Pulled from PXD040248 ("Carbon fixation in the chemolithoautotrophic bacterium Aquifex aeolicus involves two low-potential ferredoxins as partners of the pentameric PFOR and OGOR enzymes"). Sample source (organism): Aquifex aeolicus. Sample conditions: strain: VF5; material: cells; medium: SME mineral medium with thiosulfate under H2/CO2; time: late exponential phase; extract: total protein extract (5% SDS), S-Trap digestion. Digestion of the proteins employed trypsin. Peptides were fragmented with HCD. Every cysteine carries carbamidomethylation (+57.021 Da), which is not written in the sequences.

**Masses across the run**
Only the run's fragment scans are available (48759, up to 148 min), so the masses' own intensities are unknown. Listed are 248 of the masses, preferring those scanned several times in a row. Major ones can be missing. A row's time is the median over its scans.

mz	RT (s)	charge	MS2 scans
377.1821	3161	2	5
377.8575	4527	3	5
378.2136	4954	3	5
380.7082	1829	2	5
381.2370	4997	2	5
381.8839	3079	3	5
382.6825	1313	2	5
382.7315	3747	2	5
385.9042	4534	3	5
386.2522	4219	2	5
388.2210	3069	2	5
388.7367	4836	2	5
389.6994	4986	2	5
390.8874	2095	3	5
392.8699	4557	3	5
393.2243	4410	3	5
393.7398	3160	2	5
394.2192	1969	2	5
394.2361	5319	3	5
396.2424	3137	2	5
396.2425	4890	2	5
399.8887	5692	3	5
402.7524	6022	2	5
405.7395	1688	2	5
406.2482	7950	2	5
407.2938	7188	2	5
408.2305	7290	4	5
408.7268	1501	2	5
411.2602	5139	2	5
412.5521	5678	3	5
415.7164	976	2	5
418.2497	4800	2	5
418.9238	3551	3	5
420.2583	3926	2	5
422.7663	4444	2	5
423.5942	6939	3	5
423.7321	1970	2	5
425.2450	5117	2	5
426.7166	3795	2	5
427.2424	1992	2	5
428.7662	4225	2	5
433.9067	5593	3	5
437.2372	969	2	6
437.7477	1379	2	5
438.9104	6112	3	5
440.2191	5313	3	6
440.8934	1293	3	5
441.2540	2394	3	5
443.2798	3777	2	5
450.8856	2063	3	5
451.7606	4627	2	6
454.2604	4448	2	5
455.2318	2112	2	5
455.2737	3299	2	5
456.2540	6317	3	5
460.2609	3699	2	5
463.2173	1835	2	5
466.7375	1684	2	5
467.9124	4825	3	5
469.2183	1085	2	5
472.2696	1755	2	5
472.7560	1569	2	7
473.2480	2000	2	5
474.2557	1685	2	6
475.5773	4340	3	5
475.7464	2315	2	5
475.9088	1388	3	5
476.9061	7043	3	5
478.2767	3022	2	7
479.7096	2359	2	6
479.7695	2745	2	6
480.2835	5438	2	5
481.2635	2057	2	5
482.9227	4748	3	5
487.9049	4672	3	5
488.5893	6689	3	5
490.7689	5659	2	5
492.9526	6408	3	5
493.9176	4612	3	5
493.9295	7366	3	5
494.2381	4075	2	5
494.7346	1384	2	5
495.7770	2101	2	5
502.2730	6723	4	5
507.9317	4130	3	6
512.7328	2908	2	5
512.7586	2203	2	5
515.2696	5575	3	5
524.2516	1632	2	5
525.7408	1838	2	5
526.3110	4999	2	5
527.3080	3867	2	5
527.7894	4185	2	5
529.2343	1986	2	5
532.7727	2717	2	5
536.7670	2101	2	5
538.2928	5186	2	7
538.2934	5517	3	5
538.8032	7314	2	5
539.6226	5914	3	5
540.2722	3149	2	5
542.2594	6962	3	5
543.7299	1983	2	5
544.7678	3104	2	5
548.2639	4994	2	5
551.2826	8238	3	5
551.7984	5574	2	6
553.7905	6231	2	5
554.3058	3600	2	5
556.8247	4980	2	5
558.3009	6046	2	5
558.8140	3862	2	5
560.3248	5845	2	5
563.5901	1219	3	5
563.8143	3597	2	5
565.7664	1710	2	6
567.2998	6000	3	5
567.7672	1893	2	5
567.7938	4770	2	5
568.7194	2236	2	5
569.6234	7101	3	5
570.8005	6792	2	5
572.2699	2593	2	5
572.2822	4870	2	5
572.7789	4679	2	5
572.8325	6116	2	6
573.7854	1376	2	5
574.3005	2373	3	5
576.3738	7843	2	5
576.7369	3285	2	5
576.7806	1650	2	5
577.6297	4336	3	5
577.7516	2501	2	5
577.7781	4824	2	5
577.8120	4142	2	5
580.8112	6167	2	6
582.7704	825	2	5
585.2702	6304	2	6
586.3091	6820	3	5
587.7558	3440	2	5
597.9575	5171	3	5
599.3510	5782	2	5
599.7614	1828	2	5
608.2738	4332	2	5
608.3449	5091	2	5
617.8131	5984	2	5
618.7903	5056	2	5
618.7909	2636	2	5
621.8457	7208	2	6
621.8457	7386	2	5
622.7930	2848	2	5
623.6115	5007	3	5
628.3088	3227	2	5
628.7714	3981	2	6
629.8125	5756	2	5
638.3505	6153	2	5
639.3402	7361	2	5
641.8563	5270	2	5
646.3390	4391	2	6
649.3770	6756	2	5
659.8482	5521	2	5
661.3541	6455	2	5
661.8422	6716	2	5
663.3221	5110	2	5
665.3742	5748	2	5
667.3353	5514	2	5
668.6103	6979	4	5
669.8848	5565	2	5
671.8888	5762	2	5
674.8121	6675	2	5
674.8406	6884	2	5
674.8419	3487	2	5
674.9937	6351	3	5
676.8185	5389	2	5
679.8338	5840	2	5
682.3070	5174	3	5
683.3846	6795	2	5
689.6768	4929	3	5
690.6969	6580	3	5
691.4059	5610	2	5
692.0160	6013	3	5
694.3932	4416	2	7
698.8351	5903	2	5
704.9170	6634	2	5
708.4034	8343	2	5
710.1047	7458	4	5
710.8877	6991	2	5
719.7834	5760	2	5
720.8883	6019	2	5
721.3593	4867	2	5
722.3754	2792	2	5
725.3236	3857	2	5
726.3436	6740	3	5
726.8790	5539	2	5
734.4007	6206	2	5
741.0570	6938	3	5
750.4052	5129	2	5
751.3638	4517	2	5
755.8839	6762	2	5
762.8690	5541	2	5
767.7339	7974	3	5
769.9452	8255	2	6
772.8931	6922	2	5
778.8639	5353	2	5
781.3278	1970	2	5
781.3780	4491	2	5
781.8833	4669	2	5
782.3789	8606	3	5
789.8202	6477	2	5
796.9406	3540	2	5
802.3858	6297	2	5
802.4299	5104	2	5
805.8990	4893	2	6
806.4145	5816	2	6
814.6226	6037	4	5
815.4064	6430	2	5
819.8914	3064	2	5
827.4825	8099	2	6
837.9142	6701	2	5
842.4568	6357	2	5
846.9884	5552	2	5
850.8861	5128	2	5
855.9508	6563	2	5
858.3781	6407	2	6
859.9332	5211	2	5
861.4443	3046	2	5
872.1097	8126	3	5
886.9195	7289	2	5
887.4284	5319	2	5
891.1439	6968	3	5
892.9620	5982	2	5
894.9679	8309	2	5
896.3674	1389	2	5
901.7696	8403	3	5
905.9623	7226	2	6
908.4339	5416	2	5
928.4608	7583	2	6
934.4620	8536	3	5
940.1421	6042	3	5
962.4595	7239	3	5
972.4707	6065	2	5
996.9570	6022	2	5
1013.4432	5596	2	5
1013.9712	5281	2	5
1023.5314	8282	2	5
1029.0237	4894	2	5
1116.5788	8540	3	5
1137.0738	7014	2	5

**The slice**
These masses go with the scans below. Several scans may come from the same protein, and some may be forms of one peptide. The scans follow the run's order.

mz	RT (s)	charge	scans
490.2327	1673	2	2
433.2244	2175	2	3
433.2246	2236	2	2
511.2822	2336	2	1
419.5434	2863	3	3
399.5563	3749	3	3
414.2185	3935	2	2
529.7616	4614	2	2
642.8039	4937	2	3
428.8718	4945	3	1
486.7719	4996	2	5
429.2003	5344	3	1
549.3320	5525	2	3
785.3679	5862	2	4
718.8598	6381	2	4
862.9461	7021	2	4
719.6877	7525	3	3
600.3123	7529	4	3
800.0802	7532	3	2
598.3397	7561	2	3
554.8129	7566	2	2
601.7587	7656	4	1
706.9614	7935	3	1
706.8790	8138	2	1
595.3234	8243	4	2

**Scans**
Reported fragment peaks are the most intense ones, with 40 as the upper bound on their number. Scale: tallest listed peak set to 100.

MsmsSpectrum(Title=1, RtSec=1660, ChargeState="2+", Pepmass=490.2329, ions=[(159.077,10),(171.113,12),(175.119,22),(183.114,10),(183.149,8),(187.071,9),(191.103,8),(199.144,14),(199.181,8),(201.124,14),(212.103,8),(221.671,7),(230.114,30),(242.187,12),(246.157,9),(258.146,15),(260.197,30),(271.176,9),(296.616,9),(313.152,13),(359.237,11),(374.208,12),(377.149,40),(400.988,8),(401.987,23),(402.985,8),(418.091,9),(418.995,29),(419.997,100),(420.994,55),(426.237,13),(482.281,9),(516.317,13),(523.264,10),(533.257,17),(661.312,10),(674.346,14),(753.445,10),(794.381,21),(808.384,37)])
Call: unknown

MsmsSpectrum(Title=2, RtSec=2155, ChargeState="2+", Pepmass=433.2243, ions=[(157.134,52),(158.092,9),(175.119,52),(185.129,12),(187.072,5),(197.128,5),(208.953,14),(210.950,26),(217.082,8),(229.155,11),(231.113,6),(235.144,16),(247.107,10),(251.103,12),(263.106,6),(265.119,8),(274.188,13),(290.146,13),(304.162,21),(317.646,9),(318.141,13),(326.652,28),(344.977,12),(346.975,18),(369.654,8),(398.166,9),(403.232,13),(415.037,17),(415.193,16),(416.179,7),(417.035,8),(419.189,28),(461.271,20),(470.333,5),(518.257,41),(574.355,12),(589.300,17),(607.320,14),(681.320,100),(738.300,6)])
Call: ALYVEDR [almost certain]
Assigned peaks: 157.134 a2 | 158.092 y1-NH3 | 175.119 y1 | 185.129 b2 | 290.146 y2 | 419.189 y3 | 518.257 y4 | 681.320 y5

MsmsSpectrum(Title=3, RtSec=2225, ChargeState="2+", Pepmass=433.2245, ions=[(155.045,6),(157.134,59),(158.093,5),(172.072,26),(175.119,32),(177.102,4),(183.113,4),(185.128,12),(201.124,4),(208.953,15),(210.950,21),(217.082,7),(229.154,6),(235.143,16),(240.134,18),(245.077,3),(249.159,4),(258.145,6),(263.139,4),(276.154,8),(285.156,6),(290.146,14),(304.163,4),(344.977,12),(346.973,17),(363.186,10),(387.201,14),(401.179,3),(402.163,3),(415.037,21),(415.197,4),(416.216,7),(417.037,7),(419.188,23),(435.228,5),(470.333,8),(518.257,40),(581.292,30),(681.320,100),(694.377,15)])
The same precursor as scan 2. Recurring here: scan 2's b2, y1, y2, y3, y4 and y5.
Call: ALYVEDR [almost certain]
Assigned peaks: 157.134 a2 | 158.093 y1-NH3 | 175.119 y1 | 185.128 b2 | 217.082 internal-ED-CO | 235.143 internal-YV-CO | 245.077 internal-ED | 263.139 internal-YV | 290.146 y2 | 401.179 y3-H2O | 402.163 y3-NH3 | 419.188 y3 | 518.257 y4 | 681.320 y5

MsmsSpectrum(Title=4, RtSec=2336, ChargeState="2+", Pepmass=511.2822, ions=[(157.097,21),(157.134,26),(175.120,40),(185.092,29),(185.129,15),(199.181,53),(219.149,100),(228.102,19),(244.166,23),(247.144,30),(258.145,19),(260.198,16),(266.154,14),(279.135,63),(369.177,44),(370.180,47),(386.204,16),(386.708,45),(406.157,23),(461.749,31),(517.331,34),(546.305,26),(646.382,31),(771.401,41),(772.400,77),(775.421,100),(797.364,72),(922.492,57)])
Call: VFEELKEK [highly likely]
Assigned peaks: 219.149 a2 | 247.144 b2 | 258.145 y2-H2O | 461.749 y7 2+ | 517.331 y4 | 646.382 y5 | 775.421 y6 | 922.492 y7

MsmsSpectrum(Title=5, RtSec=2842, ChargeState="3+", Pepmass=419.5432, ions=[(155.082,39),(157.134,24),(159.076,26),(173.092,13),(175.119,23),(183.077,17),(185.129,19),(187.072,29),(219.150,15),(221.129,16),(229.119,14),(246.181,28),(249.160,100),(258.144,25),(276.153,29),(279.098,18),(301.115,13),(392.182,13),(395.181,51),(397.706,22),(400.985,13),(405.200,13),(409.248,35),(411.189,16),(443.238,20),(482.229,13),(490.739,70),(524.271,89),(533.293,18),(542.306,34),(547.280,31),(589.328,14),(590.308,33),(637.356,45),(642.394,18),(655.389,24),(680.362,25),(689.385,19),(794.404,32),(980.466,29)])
Call: YLGENFKEEK [almost certain]
Assigned peaks: 249.160 a2 | 258.144 y2-H2O | 276.153 y2 | 301.115 internal-GEN | 397.706 y6 2+ | 405.200 y3 | 482.229 b8-H2O 2+ | 490.739 y8 2+ | 533.293 y4 | 547.280 y9 2+ | 680.362 y5 | 794.404 y6 | 980.466 y8

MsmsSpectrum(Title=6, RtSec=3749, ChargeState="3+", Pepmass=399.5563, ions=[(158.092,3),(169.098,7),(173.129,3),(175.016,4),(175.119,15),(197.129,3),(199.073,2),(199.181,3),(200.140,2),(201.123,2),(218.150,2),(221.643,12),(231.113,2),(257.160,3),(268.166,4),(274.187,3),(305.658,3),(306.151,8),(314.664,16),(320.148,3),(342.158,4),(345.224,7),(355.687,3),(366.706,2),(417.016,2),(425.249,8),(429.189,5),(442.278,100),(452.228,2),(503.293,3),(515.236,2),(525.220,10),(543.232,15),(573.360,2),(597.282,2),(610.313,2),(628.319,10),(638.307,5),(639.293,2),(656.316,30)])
Call: GFHSNIVPAVR [almost certain]
Assigned peaks: 158.092 y1-NH3 | 169.098 internal-PA | 175.119 y1 | 197.129 internal-VP | 221.643 y4 2+ | 257.160 y2-NH3 | 268.166 internal-VPA | 274.187 y2 | 320.148 b6-NH3 2+ | 342.158 b3 | 345.224 y3 | 425.249 y4-NH3 | 429.189 b4 | 442.278 y4 | 452.228 internal-HSNI | 515.236 a5 | 525.220 b5-H2O | 543.232 b5 | 628.319 a6 | 638.307 b6-H2O | 639.293 b6-NH3 | 656.316 b6

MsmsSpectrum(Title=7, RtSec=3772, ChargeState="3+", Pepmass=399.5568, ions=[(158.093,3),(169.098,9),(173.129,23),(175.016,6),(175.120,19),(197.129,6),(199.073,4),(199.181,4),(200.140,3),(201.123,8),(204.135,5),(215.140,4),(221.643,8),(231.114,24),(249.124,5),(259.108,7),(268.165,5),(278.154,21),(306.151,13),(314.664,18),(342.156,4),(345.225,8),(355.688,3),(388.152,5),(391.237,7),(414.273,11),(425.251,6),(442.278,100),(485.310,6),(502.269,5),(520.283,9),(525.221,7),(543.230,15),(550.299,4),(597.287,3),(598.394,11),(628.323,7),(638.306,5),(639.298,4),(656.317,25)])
Same precursor as scan 6 and at about the same time. The peaks in common include that scan's b3, b5, b6, y1, y3, y4 and y4 2+.
Call: GFHSNIVPAVR [almost certain]
Assigned peaks: 158.093 y1-NH3 | 169.098 internal-PA | 175.120 y1 | 197.129 internal-VP | 221.643 y4 2+ | 268.165 internal-VPA | 342.156 b3 | 345.225 y3 | 425.251 y4-NH3 | 442.278 y4 | 525.221 b5-H2O | 543.230 b5 | 628.323 a6 | 638.306 b6-H2O | 656.317 b6

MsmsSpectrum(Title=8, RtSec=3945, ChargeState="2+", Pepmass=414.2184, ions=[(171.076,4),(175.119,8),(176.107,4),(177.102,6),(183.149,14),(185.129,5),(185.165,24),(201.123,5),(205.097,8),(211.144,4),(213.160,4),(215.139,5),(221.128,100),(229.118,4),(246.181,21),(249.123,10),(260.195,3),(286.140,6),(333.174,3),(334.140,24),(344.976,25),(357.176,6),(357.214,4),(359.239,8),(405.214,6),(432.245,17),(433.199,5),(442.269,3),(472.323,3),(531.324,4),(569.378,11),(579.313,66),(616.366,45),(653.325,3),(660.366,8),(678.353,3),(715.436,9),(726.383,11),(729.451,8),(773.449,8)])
Call: TFFGEVK [almost certain]
Assigned peaks: 177.102 internal-FG-CO | 201.123 internal-EV-CO | 205.097 internal-FG | 221.128 a2 | 229.118 internal-EV | 246.181 y2 | 249.123 b2 | 286.140 internal-GEV | 334.140 internal-FGE | 357.214 y3-H2O | 405.214 parent-H2O 2+ | 432.245 y4 | 579.313 y5 | 726.383 y6

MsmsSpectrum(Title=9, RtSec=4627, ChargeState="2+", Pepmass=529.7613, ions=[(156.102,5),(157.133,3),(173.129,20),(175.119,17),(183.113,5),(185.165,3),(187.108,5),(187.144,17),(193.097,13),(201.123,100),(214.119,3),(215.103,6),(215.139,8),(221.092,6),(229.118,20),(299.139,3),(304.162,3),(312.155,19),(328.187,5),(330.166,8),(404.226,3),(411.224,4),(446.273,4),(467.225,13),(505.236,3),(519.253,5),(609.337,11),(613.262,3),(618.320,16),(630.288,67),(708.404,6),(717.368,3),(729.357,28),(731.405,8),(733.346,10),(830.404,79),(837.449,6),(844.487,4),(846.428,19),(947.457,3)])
Call: DITVYYER [almost certain]
Assigned peaks: 175.119 y1 | 187.144 internal-IT-CO | 201.123 a2 | 215.139 internal-IT | 229.118 b2 | 304.162 y2 | 312.155 b3-H2O | 330.166 b3 | 411.224 b4-H2O | 467.225 y3 | 613.262 y4-NH3 | 630.288 y4 | 729.357 y5 | 830.404 y6

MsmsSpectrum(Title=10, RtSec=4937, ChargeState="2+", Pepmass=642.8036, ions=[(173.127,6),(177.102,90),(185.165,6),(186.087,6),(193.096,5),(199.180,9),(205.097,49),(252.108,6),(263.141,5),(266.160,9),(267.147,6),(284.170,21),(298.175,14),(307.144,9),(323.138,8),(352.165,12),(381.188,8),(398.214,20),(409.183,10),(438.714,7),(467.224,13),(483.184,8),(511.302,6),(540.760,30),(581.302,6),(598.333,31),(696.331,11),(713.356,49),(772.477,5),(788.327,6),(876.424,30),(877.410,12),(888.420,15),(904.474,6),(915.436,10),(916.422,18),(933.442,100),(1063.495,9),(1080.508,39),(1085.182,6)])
Call: GFFGYDSINHK [almost certain]
Assigned peaks: 177.102 a2 | 205.097 b2 | 252.108 internal-NH | 266.160 y2-H2O | 267.147 y2-NH3 | 284.170 y2 | 352.165 b3 | 381.188 y3-NH3 | 398.214 y3 | 409.183 b4 | 438.714 y7 2+ | 467.224 y8 2+ | 483.184 internal-FGYD | 511.302 y4 | 540.760 y9 2+ | 581.302 y5-NH3 | 598.333 y5 | 696.331 y6-NH3 | 713.356 y6 | 876.424 y7 | 915.436 y8-H2O | 916.422 y8-NH3 | 933.442 y8 | 1080.508 y9

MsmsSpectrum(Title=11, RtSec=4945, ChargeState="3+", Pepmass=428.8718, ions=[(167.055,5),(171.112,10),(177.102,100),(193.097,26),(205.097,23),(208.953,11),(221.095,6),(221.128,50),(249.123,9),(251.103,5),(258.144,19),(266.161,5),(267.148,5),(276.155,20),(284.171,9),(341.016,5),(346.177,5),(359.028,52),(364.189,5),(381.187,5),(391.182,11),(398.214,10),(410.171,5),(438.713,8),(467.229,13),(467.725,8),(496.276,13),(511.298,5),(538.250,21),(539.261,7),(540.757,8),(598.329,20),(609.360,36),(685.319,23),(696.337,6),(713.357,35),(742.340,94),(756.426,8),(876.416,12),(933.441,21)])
Same neutral mass as scan 10, at another charge and at about the same time. The peaks in common include that scan's y4, y5, y6, y7, y7 2+, y8, y8 2+ and y9 2+.
Call: GFFGYDSINHK [almost certain]
Assigned peaks: 177.102 a2 | 205.097 b2 | 266.161 y2-H2O | 267.148 y2-NH3 | 284.171 y2 | 381.187 y3-NH3 | 398.214 y3 | 438.713 y7 2+ | 467.229 y8 2+ | 511.298 y4 | 540.757 y9 2+ | 598.329 y5 | 696.337 y6-NH3 | 713.357 y6 | 876.416 y7 | 933.441 y8

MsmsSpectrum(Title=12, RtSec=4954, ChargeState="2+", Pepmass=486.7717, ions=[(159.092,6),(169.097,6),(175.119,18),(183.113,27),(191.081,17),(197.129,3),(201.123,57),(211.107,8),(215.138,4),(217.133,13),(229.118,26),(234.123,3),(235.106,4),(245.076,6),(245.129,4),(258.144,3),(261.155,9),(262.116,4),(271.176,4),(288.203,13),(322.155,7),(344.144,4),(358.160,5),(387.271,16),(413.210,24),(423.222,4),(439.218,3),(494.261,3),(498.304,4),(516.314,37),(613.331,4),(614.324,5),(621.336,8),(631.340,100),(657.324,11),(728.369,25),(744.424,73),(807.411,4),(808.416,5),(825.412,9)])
Call: EVIDEVLR [almost certain]
Assigned peaks: 175.119 y1 | 201.123 a2 | 211.107 b2-H2O | 229.118 b2 | 245.076 internal-DE | 271.176 y2-NH3 | 288.203 y2 | 344.144 internal-DEV | 358.160 internal-IDE | 387.271 y3 | 439.218 b4-H2O | 498.304 y4-H2O | 516.314 y4 | 613.331 y5-H2O | 631.340 y5 | 744.424 y6

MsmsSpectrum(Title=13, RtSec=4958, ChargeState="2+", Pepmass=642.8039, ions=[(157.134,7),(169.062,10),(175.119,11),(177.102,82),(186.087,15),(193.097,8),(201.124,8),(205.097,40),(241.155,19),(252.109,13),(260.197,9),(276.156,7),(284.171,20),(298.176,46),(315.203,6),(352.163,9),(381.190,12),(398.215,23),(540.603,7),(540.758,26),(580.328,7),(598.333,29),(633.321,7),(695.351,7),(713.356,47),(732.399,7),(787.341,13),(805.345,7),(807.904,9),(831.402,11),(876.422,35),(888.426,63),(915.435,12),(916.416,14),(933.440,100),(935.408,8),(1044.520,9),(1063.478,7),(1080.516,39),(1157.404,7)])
The same neutral mass as scan 11, in a different charge state and at about the same time. The peaks in common include scan 11's b2, y2, y3, y5, y6, y7, y8 and y9 2+.
Call: GFFGYDSINHK [almost certain]
Assigned peaks: 177.102 a2 | 201.124 internal-SI | 205.097 b2 | 252.109 internal-NH | 284.171 y2 | 352.163 b3 | 381.190 y3-NH3 | 398.215 y3 | 540.758 y9 2+ | 598.333 y5 | 695.351 y6-H2O | 713.356 y6 | 876.422 y7 | 915.435 y8-H2O | 916.416 y8-NH3 | 933.440 y8 | 1063.478 y9-NH3 | 1080.516 y9

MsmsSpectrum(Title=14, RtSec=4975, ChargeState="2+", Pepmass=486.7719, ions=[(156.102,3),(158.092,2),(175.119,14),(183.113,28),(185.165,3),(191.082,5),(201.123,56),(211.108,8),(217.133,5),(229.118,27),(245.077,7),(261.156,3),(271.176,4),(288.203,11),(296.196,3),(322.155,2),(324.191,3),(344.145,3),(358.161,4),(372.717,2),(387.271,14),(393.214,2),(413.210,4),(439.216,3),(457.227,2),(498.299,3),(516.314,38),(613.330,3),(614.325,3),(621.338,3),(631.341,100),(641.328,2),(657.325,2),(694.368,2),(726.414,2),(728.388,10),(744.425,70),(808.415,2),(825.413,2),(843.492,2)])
Same precursor as scan 12 and at about the same time. The peaks in common include that scan's b2, y1, y2, y3, y4, y5 and y6.
Call: EVIDEVLR [almost certain]
Assigned peaks: 158.092 y1-NH3 | 175.119 y1 | 201.123 a2 | 211.108 b2-H2O | 229.118 b2 | 245.077 internal-DE | 271.176 y2-NH3 | 288.203 y2 | 324.191 b3-H2O | 344.145 internal-DEV | 358.161 internal-IDE | 372.717 y6 2+ | 387.271 y3 | 439.216 b4-H2O | 457.227 b4 | 498.299 y4-H2O | 516.314 y4 | 613.330 y5-H2O | 631.341 y5 | 726.414 y6-H2O | 744.425 y6 | 843.492 y7

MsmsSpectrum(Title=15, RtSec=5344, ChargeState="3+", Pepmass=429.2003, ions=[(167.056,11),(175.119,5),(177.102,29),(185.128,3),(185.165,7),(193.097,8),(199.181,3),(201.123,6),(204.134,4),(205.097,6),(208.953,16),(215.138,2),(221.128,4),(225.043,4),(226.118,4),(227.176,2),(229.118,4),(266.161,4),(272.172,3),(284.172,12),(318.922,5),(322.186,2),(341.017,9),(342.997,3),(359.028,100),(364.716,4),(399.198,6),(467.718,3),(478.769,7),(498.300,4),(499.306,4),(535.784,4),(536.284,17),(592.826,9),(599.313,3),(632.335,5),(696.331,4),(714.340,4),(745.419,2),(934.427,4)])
Relative to scan 11, the neutral mass is about 0.99 Da heavier. Shared peaks include that scan's b2 and y2. Moved by the same mass, divided by the ion's charge: that scan's y3 to 399.198, y5 to 599.313, y6 to 714.340, y8 to 934.427, y8 2+ to 467.718.
Call: GFFGYDSIN(deam)HK [almost certain]
Assigned peaks: 177.102 a2 | 205.097 b2 | 266.161 y2-H2O | 284.172 y2 | 399.198 y3 | 467.718 y8 2+ | 599.313 y5 | 696.331 y6-H2O | 714.340 y6 | 934.427 y8

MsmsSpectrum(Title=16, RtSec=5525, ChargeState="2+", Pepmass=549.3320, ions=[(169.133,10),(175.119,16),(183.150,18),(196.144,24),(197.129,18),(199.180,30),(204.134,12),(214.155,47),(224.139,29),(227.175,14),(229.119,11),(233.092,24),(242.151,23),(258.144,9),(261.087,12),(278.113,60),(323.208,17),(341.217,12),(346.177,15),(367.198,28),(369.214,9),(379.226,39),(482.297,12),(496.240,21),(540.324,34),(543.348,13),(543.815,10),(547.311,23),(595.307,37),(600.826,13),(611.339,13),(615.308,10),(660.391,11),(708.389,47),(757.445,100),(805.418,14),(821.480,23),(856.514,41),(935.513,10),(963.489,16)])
Call: QIVPISALEK [highly likely]
Assigned peaks: 169.133 internal-VP-CO | 197.129 internal-VP | 214.155 a2 | 224.139 b2-H2O | 242.151 b2 | 258.144 y2-H2O | 323.208 b3-H2O | 341.217 b3 | 369.214 internal-PISA | 379.226 y7 2+ | 482.297 internal-PISAL | 540.324 parent-H2O 2+ | 547.311 y5 | 611.339 internal-PISALE | 660.391 y6 | 757.445 y7 | 856.514 y8
Another precursor seems to contribute: YNILVEYGK [z=2] - 204.134 y2 | 278.113 b2 | 367.198 y3 | 496.240 y4 | 595.307 y5 | 708.389 y6 | 821.480 y7 | 935.513 y8

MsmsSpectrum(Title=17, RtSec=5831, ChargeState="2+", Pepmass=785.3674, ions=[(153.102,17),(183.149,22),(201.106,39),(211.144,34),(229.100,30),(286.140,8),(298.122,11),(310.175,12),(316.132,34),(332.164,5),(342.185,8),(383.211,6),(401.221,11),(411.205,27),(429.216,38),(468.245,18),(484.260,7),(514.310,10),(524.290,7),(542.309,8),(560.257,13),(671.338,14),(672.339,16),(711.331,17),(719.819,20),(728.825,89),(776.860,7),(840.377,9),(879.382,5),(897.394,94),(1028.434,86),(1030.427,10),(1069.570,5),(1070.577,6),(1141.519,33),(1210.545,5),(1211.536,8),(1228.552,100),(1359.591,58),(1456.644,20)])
Call: IPMSLMGENEGTYK [almost certain]
Assigned peaks: 183.149 a2 | 201.106 internal-PM-CO | 211.144 b2 | 229.100 internal-PM | 298.122 internal-PMS-H2O | 310.175 y2 | 316.132 internal-PMS | 332.164 internal-MSL | 342.185 b3 | 401.221 a4 | 411.205 b4-H2O | 429.216 b4 | 468.245 y4 | 524.290 b5-H2O | 560.257 internal-PMSLM | 711.331 y6 | 719.819 y13-H2O 2+ | 728.825 y13 2+ | 776.860 parent-NH3 2+ | 840.377 y7 | 879.382 y8-H2O | 897.394 y8 | 1028.434 y9 | 1141.519 y10 | 1210.545 y11-H2O | 1228.552 y11 | 1359.591 y12 | 1456.644 y13

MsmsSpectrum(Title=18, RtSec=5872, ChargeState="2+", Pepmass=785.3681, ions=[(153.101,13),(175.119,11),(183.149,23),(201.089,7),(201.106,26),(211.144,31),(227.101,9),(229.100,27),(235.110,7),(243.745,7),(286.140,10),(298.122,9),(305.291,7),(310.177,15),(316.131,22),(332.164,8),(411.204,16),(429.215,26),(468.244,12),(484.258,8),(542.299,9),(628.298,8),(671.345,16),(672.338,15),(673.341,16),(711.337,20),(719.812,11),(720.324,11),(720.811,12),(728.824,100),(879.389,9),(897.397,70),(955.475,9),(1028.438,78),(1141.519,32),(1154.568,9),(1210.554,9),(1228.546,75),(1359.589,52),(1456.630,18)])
The same precursor as scan 17. The peaks in common include scan 17's y6, y8, y9, y10, y11, y12, y13 and y13 2+.
Call: IPMSLMGENEGTYK [almost certain]
Assigned peaks: 183.149 a2 | 201.106 internal-PM-CO | 211.144 b2 | 229.100 internal-PM | 298.122 internal-PMS-H2O | 310.177 y2 | 316.131 internal-PMS | 332.164 internal-MSL | 411.204 b4-H2O | 429.215 b4 | 468.244 y4 | 542.299 b5 | 673.341 b6 | 711.337 y6 | 719.812 y13-H2O 2+ | 728.824 y13 2+ | 879.389 y8-H2O | 897.397 y8 | 1028.438 y9 | 1141.519 y10 | 1210.554 y11-H2O | 1228.546 y11 | 1359.589 y12 | 1456.630 y13

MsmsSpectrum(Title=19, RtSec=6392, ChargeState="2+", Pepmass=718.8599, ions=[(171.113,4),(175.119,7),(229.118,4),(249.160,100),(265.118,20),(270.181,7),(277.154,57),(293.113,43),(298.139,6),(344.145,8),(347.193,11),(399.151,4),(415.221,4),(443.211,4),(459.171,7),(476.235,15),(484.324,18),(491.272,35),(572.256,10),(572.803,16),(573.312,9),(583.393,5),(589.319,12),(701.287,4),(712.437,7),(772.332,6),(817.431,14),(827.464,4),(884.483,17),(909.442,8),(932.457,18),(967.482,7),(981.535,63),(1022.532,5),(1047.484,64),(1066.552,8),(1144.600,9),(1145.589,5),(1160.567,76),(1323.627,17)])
Call: IYIDDVEIEAEK [almost certain]
Assigned peaks: 229.118 internal-ID | 249.160 a2 | 277.154 b2 | 344.145 internal-IDD | 347.193 y3 | 443.211 internal-IDDV | 459.171 internal-DDVE | 476.235 y4 | 589.319 y5 | 817.431 y7 | 932.457 y8 | 1047.484 y9 | 1160.567 y10 | 1323.627 y11
Another precursor seems to contribute: YEYPGDEVPVIR [z=2] - 175.119 y1 | 293.113 b2 | 484.324 y4 | 583.393 y5 | 712.437 y6 | 827.464 y7 | 884.483 y8 | 981.535 y9 | 1144.600 y10

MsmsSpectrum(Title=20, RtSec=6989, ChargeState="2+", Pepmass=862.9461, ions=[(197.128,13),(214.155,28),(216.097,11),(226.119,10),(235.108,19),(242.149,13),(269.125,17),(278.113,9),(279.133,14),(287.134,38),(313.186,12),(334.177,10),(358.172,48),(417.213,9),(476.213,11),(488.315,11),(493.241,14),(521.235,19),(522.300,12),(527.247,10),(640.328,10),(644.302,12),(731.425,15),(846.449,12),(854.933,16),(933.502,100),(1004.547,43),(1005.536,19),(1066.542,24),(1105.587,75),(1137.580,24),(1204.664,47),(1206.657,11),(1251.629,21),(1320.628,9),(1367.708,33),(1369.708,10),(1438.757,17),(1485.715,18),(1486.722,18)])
Call: ASQAYVTAPQSVDLFK [highly likely]
Assigned peaks: 216.097 internal-SQ | 226.119 internal-PQ | 235.108 internal-AY | 269.125 b3-H2O | 287.134 b3 | 334.177 internal-AYV | 358.172 b4 | 493.241 a5 | 521.235 b5 | 527.247 internal-PQSVD | 640.328 internal-PQSVDL | 933.502 y8 | 1004.547 y9 | 1105.587 y10 | 1204.664 y11 | 1367.708 y12 | 1438.757 y13
Another precursor seems to contribute: QIAYNAGYDGSVVLEK [z=2] - 242.149 b2 | 313.186 b3 | 731.425 y7 | 1066.542 y10 | 1137.580 y11 | 1251.629 y12 | 1485.715 y14

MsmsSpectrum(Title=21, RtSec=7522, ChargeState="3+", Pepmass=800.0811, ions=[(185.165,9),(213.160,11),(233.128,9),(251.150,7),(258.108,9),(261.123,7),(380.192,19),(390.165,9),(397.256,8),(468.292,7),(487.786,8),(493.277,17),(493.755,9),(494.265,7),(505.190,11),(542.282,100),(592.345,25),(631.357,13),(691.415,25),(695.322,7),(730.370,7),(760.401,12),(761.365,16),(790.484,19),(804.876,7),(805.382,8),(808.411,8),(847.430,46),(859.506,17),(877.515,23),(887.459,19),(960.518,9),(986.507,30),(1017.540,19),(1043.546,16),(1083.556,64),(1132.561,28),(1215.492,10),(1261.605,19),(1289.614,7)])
Call: LEHLVVVSPYEDGLSEYAHIK [almost certain]
Assigned peaks: 185.165 internal-LV-CO | 213.160 internal-LV | 233.128 internal-PY-CO | 251.150 internal-HL | 261.123 internal-PY | 380.192 b3 | 390.165 internal-PYE | 397.256 y3 | 468.292 y4 | 487.786 b9 2+ | 493.277 b4 | 505.190 internal-PYED | 592.345 b5 | 631.357 y5 | 691.415 b6 | 760.401 y6 | 761.365 y13 2+ | 790.484 b7 | 804.876 y14 2+ | 805.382 y14 2+ M+1 | 847.430 y7 | 859.506 b8-H2O | 877.515 b8 | 960.518 y8 | 1017.540 y9 | 1132.561 y10 | 1261.605 y11

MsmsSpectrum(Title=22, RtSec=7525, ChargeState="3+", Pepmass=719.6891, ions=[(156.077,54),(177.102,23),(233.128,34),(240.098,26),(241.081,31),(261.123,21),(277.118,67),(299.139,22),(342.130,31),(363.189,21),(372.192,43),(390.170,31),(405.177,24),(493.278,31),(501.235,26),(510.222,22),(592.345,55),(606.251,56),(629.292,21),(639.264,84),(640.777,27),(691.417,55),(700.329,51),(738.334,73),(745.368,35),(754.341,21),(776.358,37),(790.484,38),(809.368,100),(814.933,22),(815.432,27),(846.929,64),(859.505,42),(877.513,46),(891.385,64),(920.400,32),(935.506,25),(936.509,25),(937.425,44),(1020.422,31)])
Compared with scan 21, the neutral mass is about 241.18 Da lighter. The peaks in common include that scan's b4, b5, b6, b7 and b8. Moved by the same mass: that scan's y3 to 156.077 (y1 here), y7 to 606.251 (y5 here), y9 to 776.358 (y7 here), y10 to 891.385 (y8 here), y11 to 1020.422 (y9 here).
Call: LEHLVVVSPYEDGLSEYAH [almost certain]
Assigned peaks: 156.077 y1 | 493.278 b4 | 592.345 b5 | 606.251 y5 | 640.777 y11 2+ | 691.417 b6 | 776.358 y7 | 790.484 b7 | 859.505 b8-H2O | 877.513 b8 | 891.385 y8 | 1020.422 y9

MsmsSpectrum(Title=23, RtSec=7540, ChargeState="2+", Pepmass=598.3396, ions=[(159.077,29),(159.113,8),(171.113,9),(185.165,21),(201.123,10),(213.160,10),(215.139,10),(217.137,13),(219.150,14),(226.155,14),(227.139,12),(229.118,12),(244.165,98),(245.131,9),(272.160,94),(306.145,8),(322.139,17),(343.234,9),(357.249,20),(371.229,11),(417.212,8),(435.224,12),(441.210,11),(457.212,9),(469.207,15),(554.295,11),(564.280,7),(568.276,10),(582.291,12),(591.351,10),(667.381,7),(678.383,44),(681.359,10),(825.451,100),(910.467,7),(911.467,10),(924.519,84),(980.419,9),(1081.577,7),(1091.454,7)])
Call: TGIVFSAYLPK [almost certain]
Assigned peaks: 159.077 b2 | 171.113 internal-GI | 185.165 internal-IV-CO | 213.160 internal-IV | 226.155 y2-H2O | 227.139 y2-NH3 | 244.165 y2 | 272.160 b3 | 306.145 internal-FSA | 322.139 internal-SAY | 343.234 a4 | 357.249 y3 | 371.229 b4 | 435.224 internal-SAYL | 469.207 internal-FSAY | 591.351 y5 | 678.383 y6 | 825.451 y7 | 924.519 y8

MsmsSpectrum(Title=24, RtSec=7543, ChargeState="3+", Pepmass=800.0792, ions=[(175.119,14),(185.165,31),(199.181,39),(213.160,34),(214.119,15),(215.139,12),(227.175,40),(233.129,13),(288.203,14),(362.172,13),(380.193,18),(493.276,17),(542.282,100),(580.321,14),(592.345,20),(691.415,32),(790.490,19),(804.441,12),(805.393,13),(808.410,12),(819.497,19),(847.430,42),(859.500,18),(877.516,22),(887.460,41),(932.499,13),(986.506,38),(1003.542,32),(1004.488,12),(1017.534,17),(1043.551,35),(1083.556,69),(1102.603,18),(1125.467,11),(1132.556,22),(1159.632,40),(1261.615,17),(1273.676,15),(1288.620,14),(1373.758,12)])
The same precursor as scan 21 and at about the same time. Recurring here: that scan's b5, b6, b7, b8, y7, y9, y10 and y11.
Call: LEHLVVVSPYEDGLSEYAHIK [almost certain]
Assigned peaks: 215.139 a2 | 380.193 b3 | 493.276 b4 | 592.345 b5 | 691.415 b6 | 790.490 b7 | 847.430 y7 | 859.500 b8-H2O | 877.516 b8 | 1017.534 y9 | 1132.556 y10 | 1261.615 y11

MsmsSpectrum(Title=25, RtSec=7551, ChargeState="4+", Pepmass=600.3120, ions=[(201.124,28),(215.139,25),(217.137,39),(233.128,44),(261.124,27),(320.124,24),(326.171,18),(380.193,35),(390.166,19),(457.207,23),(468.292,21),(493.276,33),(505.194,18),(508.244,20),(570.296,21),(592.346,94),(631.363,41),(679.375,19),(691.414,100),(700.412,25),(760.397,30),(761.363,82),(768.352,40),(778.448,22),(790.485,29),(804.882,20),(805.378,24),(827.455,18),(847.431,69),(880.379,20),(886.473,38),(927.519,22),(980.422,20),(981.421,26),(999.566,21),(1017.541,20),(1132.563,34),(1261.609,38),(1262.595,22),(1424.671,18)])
The same neutral mass as scan 21, in a different charge state and at about the same time. Shared peaks include scan 21's y5, y6, y7, y9, y10, y11, y13 2+ and y14 2+.
Call: LEHLVVVSPYEDGLSEYAHIK [almost certain]
Assigned peaks: 201.124 internal-LS | 215.139 a2 | 233.128 internal-PY-CO | 261.124 internal-PY | 380.193 b3 | 390.166 internal-PYE | 468.292 y4 | 493.276 b4 | 505.194 internal-PYED | 592.346 b5 | 631.363 y5 | 691.414 b6 | 760.397 y6 | 761.363 y13 2+ | 790.485 b7 | 804.882 y14 2+ | 805.378 y14 2+ M+1 | 847.431 y7 | 1017.541 y9 | 1132.563 y10 | 1261.609 y11 | 1424.671 y12

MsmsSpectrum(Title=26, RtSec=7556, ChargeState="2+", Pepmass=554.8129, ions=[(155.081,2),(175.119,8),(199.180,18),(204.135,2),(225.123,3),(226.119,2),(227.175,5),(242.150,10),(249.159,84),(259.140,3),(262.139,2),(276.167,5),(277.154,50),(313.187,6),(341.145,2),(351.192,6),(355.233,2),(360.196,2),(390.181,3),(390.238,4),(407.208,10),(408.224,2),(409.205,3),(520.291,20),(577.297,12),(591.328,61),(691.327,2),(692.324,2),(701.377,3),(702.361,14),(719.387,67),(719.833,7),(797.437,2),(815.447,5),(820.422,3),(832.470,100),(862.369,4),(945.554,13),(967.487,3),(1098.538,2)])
Call: YLLQALMTR [almost certain]
Assigned peaks: 175.119 y1 | 242.150 internal-LQ | 249.159 a2 | 276.167 y2 | 277.154 b2 | 313.187 internal-LQA | 351.192 y6-H2O 2+ | 355.233 internal-LLQ | 360.196 y6 2+ | 390.181 y3-NH3 | 390.238 b3 | 407.208 y3 | 408.224 y7-NH3 2+ | 520.291 y4 | 591.328 y5 | 701.377 y6-H2O | 702.361 y6-NH3 | 719.387 y6 | 815.447 b7-H2O | 832.470 y7 | 945.554 y8
Another precursor seems to contribute: LIGPADMFKDPAFDK [z=3] - 227.175 b2 | 262.139 y2 | 409.205 y3 | 577.297 y5 | 692.324 y6 | 820.422 y7 | 967.487 y8

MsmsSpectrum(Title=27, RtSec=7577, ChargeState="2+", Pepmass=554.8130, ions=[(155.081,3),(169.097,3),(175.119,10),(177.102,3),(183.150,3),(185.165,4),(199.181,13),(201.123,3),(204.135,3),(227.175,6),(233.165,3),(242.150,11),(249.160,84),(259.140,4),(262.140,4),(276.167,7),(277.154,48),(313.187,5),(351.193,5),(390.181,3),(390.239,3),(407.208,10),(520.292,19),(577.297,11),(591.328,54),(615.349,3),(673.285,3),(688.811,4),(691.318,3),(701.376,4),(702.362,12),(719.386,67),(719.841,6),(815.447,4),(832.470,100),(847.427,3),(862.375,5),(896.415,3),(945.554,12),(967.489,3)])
Same precursor as scan 26 and at about the same time. The peaks in common include that scan's y1, y2, y3, y4, y5, y6, y7 and y8.
Call: YLLQALMTR [almost certain]
Assigned peaks: 175.119 y1 | 199.181 internal-LL-CO | 227.175 internal-LL | 242.150 internal-LQ | 249.160 a2 | 276.167 y2 | 277.154 b2 | 313.187 internal-LQA | 351.193 y6-H2O 2+ | 390.181 y3-NH3 | 390.239 b3 | 407.208 y3 | 520.292 y4 | 591.328 y5 | 701.376 y6-H2O | 702.362 y6-NH3 | 719.386 y6 | 815.447 b7-H2O | 832.470 y7 | 945.554 y8

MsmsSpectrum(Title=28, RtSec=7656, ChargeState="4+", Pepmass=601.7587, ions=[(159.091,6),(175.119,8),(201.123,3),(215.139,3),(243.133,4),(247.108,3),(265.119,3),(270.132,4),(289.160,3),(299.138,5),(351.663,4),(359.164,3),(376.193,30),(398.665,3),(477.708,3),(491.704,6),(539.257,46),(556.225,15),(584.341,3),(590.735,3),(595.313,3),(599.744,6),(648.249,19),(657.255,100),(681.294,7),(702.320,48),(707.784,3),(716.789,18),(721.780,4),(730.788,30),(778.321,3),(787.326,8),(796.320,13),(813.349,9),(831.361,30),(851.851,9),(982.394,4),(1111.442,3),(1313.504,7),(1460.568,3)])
Call: EREEHDWESDFLEYYSNR [almost certain]
Assigned peaks: 159.091 immonium W | 175.119 y1 | 215.139 internal-LE-CO | 243.133 internal-LE | 270.132 y4 2+ | 289.160 y2 | 351.663 y5 2+ | 359.164 y3-NH3 | 376.193 y3 | 398.665 b6 2+ | 491.704 b7 2+ | 539.257 y4 | 556.225 b8 2+ | 590.735 b9-H2O 2+ | 599.744 b9 2+ | 648.249 b10-H2O 2+ | 657.255 b10 2+ | 681.294 b5 | 702.320 y5 | 721.780 b11-H2O 2+ | 730.788 b11 2+ | 787.326 b12 2+ | 796.320 b6 | 813.349 y6-H2O | 831.361 y6 | 851.851 b13 2+ | 982.394 b7 | 1111.442 b8 | 1313.504 b10 | 1460.568 b11

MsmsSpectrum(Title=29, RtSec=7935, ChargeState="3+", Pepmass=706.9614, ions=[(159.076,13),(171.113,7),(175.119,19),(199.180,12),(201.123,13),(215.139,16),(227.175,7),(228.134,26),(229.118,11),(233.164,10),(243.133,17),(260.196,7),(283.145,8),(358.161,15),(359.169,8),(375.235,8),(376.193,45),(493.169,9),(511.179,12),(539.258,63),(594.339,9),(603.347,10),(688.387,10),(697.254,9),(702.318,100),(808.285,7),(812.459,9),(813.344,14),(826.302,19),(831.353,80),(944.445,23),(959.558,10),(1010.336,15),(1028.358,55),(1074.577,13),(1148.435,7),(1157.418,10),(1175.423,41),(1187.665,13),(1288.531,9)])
Against scan 28, the neutral mass is about 285.14 Da lighter. Shared peaks include scan 28's y1, y3, y4, y5 and y6. Shifted by that mass: that scan's b6 to 511.179 (b4 here), b7 to 697.254 (b5 here), b8 to 826.302 (b6 here), b10 to 1028.358 (b8 here), b11 to 1175.423 (b9 here).
Call: EEHDWESDFLEYYSNR [almost certain]
Assigned peaks: 175.119 y1 | 215.139 internal-LE-CO | 243.133 internal-LE | 359.169 y3-NH3 | 376.193 y3 | 493.169 b4-H2O | 511.179 b4 | 539.258 y4 | 697.254 b5 | 702.318 y5 | 808.285 b6-H2O | 813.344 y6-H2O | 826.302 b6 | 831.353 y6 | 944.445 y7 | 1010.336 b8-H2O | 1028.358 b8 | 1157.418 b9-H2O | 1175.423 b9

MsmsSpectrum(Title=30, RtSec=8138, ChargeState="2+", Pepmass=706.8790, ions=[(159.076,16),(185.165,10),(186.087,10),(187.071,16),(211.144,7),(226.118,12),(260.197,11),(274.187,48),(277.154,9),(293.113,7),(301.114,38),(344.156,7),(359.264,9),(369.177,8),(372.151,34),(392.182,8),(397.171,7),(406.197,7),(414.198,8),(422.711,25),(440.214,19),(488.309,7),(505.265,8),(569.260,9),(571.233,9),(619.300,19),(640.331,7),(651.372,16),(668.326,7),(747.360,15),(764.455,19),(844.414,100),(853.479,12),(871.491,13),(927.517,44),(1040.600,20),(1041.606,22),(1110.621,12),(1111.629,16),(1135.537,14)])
Call: DANALYLYEVLK at M+1 [almost certain]
Assigned peaks: 159.076 a2 | 187.071 b2 | 260.197 y2 | 301.114 b3 | 344.156 a4 | 359.264 y3 | 372.151 b4 | 392.182 internal-YEV | 406.197 internal-LYE | 488.309 y4 | 505.265 internal-LYEV | 569.260 internal-YLYE | 651.372 y5 | 764.455 y6 | 927.517 y7 | 1040.600 y8 | 1041.606 y8 M+1 | 1111.629 y9 | 1135.537 b10-NH3

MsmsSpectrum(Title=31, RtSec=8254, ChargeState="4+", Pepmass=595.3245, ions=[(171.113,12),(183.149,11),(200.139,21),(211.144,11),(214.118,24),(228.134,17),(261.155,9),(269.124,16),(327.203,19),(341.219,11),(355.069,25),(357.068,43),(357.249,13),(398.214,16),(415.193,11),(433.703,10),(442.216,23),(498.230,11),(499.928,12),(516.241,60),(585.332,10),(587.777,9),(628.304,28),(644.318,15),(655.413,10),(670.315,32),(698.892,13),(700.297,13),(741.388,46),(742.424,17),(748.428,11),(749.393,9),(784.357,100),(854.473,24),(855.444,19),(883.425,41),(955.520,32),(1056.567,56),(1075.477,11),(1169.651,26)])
Call: REETPGNVVNLLTTILTEHGGK [almost certain]
Assigned peaks: 200.139 internal-NL-CO | 214.118 internal-NV | 228.134 internal-NL | 261.155 y3 | 269.124 b2-NH3 | 327.203 internal-VNL | 341.219 internal-NLL | 398.214 y4 | 415.193 b3 | 433.703 b8-NH3 2+ | 442.216 b8 2+ | 498.230 b4-H2O | 516.241 b4 | 585.332 y11 2+ | 628.304 y6 | 670.315 b6 | 698.892 y13 2+ | 741.388 y7 | 748.428 y14 2+ | 784.357 b7 | 854.473 y8 | 883.425 b8 | 955.520 y9 | 1056.567 y10 | 1169.651 y11

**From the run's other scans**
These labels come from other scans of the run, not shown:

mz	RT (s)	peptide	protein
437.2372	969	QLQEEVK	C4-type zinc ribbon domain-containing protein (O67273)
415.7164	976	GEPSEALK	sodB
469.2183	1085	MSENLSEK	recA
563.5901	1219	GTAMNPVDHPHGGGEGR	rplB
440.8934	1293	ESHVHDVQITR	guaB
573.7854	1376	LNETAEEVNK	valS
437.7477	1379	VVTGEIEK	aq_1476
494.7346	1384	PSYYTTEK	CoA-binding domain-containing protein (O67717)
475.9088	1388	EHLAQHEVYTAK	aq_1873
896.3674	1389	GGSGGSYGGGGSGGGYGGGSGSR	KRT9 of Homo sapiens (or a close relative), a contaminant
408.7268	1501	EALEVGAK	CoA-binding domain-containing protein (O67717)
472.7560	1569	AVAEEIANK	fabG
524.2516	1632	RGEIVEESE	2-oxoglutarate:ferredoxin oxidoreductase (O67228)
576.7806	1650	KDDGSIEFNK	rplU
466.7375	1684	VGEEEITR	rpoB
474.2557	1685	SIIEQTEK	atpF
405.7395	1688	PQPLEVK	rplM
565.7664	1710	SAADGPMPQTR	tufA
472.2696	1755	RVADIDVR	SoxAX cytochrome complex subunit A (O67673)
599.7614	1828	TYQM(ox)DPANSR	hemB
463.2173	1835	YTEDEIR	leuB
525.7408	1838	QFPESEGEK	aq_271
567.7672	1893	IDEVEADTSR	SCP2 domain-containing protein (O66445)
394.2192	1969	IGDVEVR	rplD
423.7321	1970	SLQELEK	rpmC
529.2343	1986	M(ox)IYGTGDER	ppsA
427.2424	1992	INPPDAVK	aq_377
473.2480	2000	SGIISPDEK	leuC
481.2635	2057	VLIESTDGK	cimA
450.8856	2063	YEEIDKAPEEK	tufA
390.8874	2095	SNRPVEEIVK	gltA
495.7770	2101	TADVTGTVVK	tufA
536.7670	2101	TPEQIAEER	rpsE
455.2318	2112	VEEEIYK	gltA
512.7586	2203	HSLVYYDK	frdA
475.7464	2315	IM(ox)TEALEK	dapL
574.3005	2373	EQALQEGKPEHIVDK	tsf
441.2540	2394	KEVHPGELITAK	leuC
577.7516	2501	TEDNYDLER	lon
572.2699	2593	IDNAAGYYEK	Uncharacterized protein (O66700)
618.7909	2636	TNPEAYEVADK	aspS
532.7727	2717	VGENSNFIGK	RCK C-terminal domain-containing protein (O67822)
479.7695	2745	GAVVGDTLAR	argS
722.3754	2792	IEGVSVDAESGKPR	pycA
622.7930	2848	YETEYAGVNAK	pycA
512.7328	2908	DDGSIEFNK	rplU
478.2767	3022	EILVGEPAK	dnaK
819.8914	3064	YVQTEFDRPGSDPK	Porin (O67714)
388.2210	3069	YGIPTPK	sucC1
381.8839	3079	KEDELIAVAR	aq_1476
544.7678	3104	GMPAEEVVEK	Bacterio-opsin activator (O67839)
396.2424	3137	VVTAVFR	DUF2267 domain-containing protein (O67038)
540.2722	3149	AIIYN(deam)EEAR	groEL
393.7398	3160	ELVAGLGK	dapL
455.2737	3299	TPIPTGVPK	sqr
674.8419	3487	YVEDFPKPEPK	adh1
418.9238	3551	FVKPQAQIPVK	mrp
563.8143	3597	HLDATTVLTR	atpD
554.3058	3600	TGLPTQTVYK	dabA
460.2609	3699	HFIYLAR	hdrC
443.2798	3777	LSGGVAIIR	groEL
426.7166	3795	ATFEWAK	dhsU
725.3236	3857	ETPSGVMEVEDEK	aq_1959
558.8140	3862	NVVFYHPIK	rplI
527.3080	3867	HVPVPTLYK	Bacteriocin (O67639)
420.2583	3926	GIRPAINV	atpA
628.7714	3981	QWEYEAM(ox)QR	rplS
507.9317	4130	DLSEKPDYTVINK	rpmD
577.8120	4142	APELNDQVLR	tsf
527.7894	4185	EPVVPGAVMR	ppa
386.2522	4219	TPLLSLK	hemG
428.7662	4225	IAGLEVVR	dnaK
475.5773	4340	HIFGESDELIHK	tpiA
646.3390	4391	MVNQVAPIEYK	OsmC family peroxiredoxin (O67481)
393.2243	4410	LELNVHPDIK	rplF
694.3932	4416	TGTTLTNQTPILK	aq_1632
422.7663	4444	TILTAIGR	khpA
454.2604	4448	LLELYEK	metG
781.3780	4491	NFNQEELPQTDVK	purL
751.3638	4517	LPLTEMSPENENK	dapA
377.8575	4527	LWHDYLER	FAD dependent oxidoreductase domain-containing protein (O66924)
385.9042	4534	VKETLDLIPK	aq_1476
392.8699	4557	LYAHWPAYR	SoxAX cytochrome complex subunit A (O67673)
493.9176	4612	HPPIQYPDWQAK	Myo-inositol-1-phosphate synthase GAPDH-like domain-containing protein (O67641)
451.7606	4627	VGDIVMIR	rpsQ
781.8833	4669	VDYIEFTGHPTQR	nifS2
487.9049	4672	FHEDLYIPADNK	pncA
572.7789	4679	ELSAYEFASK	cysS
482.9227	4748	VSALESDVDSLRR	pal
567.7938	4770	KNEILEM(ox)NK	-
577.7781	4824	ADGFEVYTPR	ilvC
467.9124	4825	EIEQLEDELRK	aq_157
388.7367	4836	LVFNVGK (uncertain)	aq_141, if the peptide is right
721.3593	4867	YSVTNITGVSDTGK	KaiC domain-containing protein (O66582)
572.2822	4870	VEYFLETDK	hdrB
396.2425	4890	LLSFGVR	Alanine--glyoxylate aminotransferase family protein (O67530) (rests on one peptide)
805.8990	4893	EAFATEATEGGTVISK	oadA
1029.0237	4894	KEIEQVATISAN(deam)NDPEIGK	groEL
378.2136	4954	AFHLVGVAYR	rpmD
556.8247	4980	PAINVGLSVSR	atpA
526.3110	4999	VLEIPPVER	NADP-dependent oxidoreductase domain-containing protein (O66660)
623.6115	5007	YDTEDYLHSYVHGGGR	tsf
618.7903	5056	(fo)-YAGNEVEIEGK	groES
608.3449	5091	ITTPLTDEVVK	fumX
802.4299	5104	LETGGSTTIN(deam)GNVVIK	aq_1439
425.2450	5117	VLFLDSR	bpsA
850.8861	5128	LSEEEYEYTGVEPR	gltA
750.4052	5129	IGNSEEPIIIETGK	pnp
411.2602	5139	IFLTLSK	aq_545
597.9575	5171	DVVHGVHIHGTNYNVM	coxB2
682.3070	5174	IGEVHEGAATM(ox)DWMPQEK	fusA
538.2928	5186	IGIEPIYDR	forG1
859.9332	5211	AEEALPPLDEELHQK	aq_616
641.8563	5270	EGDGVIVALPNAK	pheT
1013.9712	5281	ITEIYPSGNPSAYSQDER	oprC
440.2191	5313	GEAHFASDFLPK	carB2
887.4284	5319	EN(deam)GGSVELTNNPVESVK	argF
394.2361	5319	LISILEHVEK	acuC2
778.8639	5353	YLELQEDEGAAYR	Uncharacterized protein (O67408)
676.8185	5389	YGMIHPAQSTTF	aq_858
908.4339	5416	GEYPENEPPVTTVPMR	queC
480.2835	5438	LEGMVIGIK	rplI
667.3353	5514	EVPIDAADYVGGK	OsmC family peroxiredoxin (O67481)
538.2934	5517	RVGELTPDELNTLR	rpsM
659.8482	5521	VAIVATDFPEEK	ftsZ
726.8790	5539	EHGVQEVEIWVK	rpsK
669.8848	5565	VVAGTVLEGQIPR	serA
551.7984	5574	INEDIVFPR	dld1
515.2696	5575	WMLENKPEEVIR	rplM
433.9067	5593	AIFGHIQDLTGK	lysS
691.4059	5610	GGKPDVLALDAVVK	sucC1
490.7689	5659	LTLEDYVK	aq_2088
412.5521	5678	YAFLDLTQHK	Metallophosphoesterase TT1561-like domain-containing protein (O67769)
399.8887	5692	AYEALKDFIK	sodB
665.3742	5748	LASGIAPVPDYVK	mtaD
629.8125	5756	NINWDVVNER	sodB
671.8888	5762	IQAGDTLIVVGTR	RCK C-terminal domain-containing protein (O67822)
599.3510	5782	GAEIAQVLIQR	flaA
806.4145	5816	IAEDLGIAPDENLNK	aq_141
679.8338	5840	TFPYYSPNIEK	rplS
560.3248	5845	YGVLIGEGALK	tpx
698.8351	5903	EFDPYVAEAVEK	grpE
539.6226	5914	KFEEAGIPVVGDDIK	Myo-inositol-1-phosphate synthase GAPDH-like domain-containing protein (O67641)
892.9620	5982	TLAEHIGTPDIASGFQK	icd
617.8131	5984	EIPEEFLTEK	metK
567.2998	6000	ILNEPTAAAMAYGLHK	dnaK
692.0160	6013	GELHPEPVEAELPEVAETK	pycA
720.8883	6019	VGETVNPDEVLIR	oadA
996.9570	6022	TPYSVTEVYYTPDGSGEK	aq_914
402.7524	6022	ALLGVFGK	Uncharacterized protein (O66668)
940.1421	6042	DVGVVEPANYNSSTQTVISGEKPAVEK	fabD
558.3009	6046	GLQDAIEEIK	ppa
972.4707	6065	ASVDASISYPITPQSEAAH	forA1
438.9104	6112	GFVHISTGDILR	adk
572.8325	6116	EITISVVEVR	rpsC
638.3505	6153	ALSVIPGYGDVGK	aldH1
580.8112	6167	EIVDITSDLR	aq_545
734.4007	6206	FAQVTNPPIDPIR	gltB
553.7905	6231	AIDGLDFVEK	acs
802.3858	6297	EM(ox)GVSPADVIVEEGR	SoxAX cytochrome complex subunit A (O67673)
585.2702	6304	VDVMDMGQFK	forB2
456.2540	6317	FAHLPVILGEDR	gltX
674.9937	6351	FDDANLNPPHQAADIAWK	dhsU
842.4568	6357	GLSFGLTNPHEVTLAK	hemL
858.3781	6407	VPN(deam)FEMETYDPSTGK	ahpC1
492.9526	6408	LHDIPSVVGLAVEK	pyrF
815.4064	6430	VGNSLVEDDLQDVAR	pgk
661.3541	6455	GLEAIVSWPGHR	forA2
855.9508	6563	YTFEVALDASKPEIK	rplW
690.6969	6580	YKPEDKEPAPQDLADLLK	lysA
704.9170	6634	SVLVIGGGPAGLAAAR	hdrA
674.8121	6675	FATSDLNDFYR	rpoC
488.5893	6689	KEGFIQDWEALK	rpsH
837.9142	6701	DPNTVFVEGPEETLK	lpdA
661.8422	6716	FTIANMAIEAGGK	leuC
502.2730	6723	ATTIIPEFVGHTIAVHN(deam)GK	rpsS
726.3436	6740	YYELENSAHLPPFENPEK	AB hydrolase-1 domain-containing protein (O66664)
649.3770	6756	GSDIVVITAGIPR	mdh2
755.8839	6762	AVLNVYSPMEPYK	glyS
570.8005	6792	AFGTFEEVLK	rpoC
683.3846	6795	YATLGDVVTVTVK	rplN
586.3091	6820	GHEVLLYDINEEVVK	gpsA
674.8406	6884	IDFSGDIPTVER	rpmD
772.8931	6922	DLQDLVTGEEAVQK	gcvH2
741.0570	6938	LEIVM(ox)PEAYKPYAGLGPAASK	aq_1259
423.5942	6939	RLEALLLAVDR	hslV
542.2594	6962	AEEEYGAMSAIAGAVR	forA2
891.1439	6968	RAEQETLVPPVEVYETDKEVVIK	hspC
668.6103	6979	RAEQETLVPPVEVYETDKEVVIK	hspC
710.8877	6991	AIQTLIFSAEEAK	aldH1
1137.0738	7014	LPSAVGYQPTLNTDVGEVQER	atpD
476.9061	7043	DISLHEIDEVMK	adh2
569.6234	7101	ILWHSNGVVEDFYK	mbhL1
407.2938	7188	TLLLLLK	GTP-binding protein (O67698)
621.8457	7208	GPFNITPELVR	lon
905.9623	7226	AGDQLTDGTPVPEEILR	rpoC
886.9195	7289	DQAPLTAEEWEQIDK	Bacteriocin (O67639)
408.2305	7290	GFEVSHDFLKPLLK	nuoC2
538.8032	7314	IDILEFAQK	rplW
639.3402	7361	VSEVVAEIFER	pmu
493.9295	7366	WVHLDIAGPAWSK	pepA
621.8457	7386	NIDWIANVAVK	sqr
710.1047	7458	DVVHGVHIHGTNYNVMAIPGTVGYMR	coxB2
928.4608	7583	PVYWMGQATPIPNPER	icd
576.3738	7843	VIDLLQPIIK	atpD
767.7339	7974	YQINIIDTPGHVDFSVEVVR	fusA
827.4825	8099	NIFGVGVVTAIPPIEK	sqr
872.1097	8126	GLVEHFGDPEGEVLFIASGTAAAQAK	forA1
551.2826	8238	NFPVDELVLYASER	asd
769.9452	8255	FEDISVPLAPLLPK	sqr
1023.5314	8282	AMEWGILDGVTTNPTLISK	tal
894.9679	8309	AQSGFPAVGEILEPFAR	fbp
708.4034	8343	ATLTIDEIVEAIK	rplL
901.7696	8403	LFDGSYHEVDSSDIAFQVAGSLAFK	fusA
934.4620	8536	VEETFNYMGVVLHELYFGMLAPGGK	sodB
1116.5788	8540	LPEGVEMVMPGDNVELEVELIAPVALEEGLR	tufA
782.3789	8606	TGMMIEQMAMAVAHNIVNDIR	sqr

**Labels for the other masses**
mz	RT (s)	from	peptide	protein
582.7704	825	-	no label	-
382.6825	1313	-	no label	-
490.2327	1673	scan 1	no label	-
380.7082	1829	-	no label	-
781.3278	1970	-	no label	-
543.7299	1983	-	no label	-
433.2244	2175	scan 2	ALYVEDR	nuoG
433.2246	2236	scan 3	ALYVEDR	nuoG
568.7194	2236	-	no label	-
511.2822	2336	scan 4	VFEELKEK	nuoG
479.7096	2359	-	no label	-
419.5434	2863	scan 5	YLGENFKEEK	nuoG
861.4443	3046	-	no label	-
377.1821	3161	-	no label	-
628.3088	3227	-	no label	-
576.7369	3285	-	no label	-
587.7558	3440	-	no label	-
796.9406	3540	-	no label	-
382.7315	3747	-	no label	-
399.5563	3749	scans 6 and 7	GFHSNIVPAVR	nuoG
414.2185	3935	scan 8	TFFGEVK	nuoG
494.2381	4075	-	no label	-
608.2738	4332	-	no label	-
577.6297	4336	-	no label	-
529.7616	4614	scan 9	DITVYYER	nuoG
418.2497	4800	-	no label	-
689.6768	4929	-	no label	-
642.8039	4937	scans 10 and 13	GFFGYDSINHK	nuoG
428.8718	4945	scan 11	GFFGYDSINHK	nuoG
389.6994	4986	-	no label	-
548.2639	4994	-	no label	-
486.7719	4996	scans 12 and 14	EVIDEVLR	nuoG
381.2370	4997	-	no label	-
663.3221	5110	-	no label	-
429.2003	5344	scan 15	GFFGYDSIN(deam)HK	nuoG
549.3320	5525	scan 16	QIVPISALEK	nuoG
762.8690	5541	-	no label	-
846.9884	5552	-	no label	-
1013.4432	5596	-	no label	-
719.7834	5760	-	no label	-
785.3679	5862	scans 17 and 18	IPMSLMGENEGTYK	nuoG
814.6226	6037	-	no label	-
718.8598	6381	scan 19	IYIDDVEIEAEK	nuoG
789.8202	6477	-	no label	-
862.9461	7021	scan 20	ASQAYVTAPQSVDLFK	nuoG
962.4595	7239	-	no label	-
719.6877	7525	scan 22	LEHLVVVSPYEDGLSEYAH	nuoG
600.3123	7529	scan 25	LEHLVVVSPYEDGLSEYAHIK	nuoG
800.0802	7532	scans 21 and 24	LEHLVVVSPYEDGLSEYAHIK	nuoG
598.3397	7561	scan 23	TGIVFSAYLPK	nuoG
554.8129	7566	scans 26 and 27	YLLQALMTR	nuoG
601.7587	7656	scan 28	EREEHDWESDFLEYYSNR	nuoG
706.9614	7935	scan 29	EEHDWESDFLEYYSNR	nuoG
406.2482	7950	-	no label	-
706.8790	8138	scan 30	DANALYLYEVLK at M+1	nuoG
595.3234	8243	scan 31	REETPGNVVNLLTTILTEHGGK	nuoG

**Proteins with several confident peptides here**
- Scans 2, 3, 4, 5, 6, 7, 8, 9, 10, 11, 12, 13, 14, 15, 16, 17, 18, 19, 20, 21, 22, 23, 24, 25, 26, 27, 28, 29, 30 and 31: 20 peptides of NADH dehydrogenase I chain G (nuoG, O66748). These scans cover residues 7-18, 90-98, 126-153, 172-189, 271-281, 291-331, 335-350, 460-471, 507-556, 573-582 and 623-630 of its 632 residues.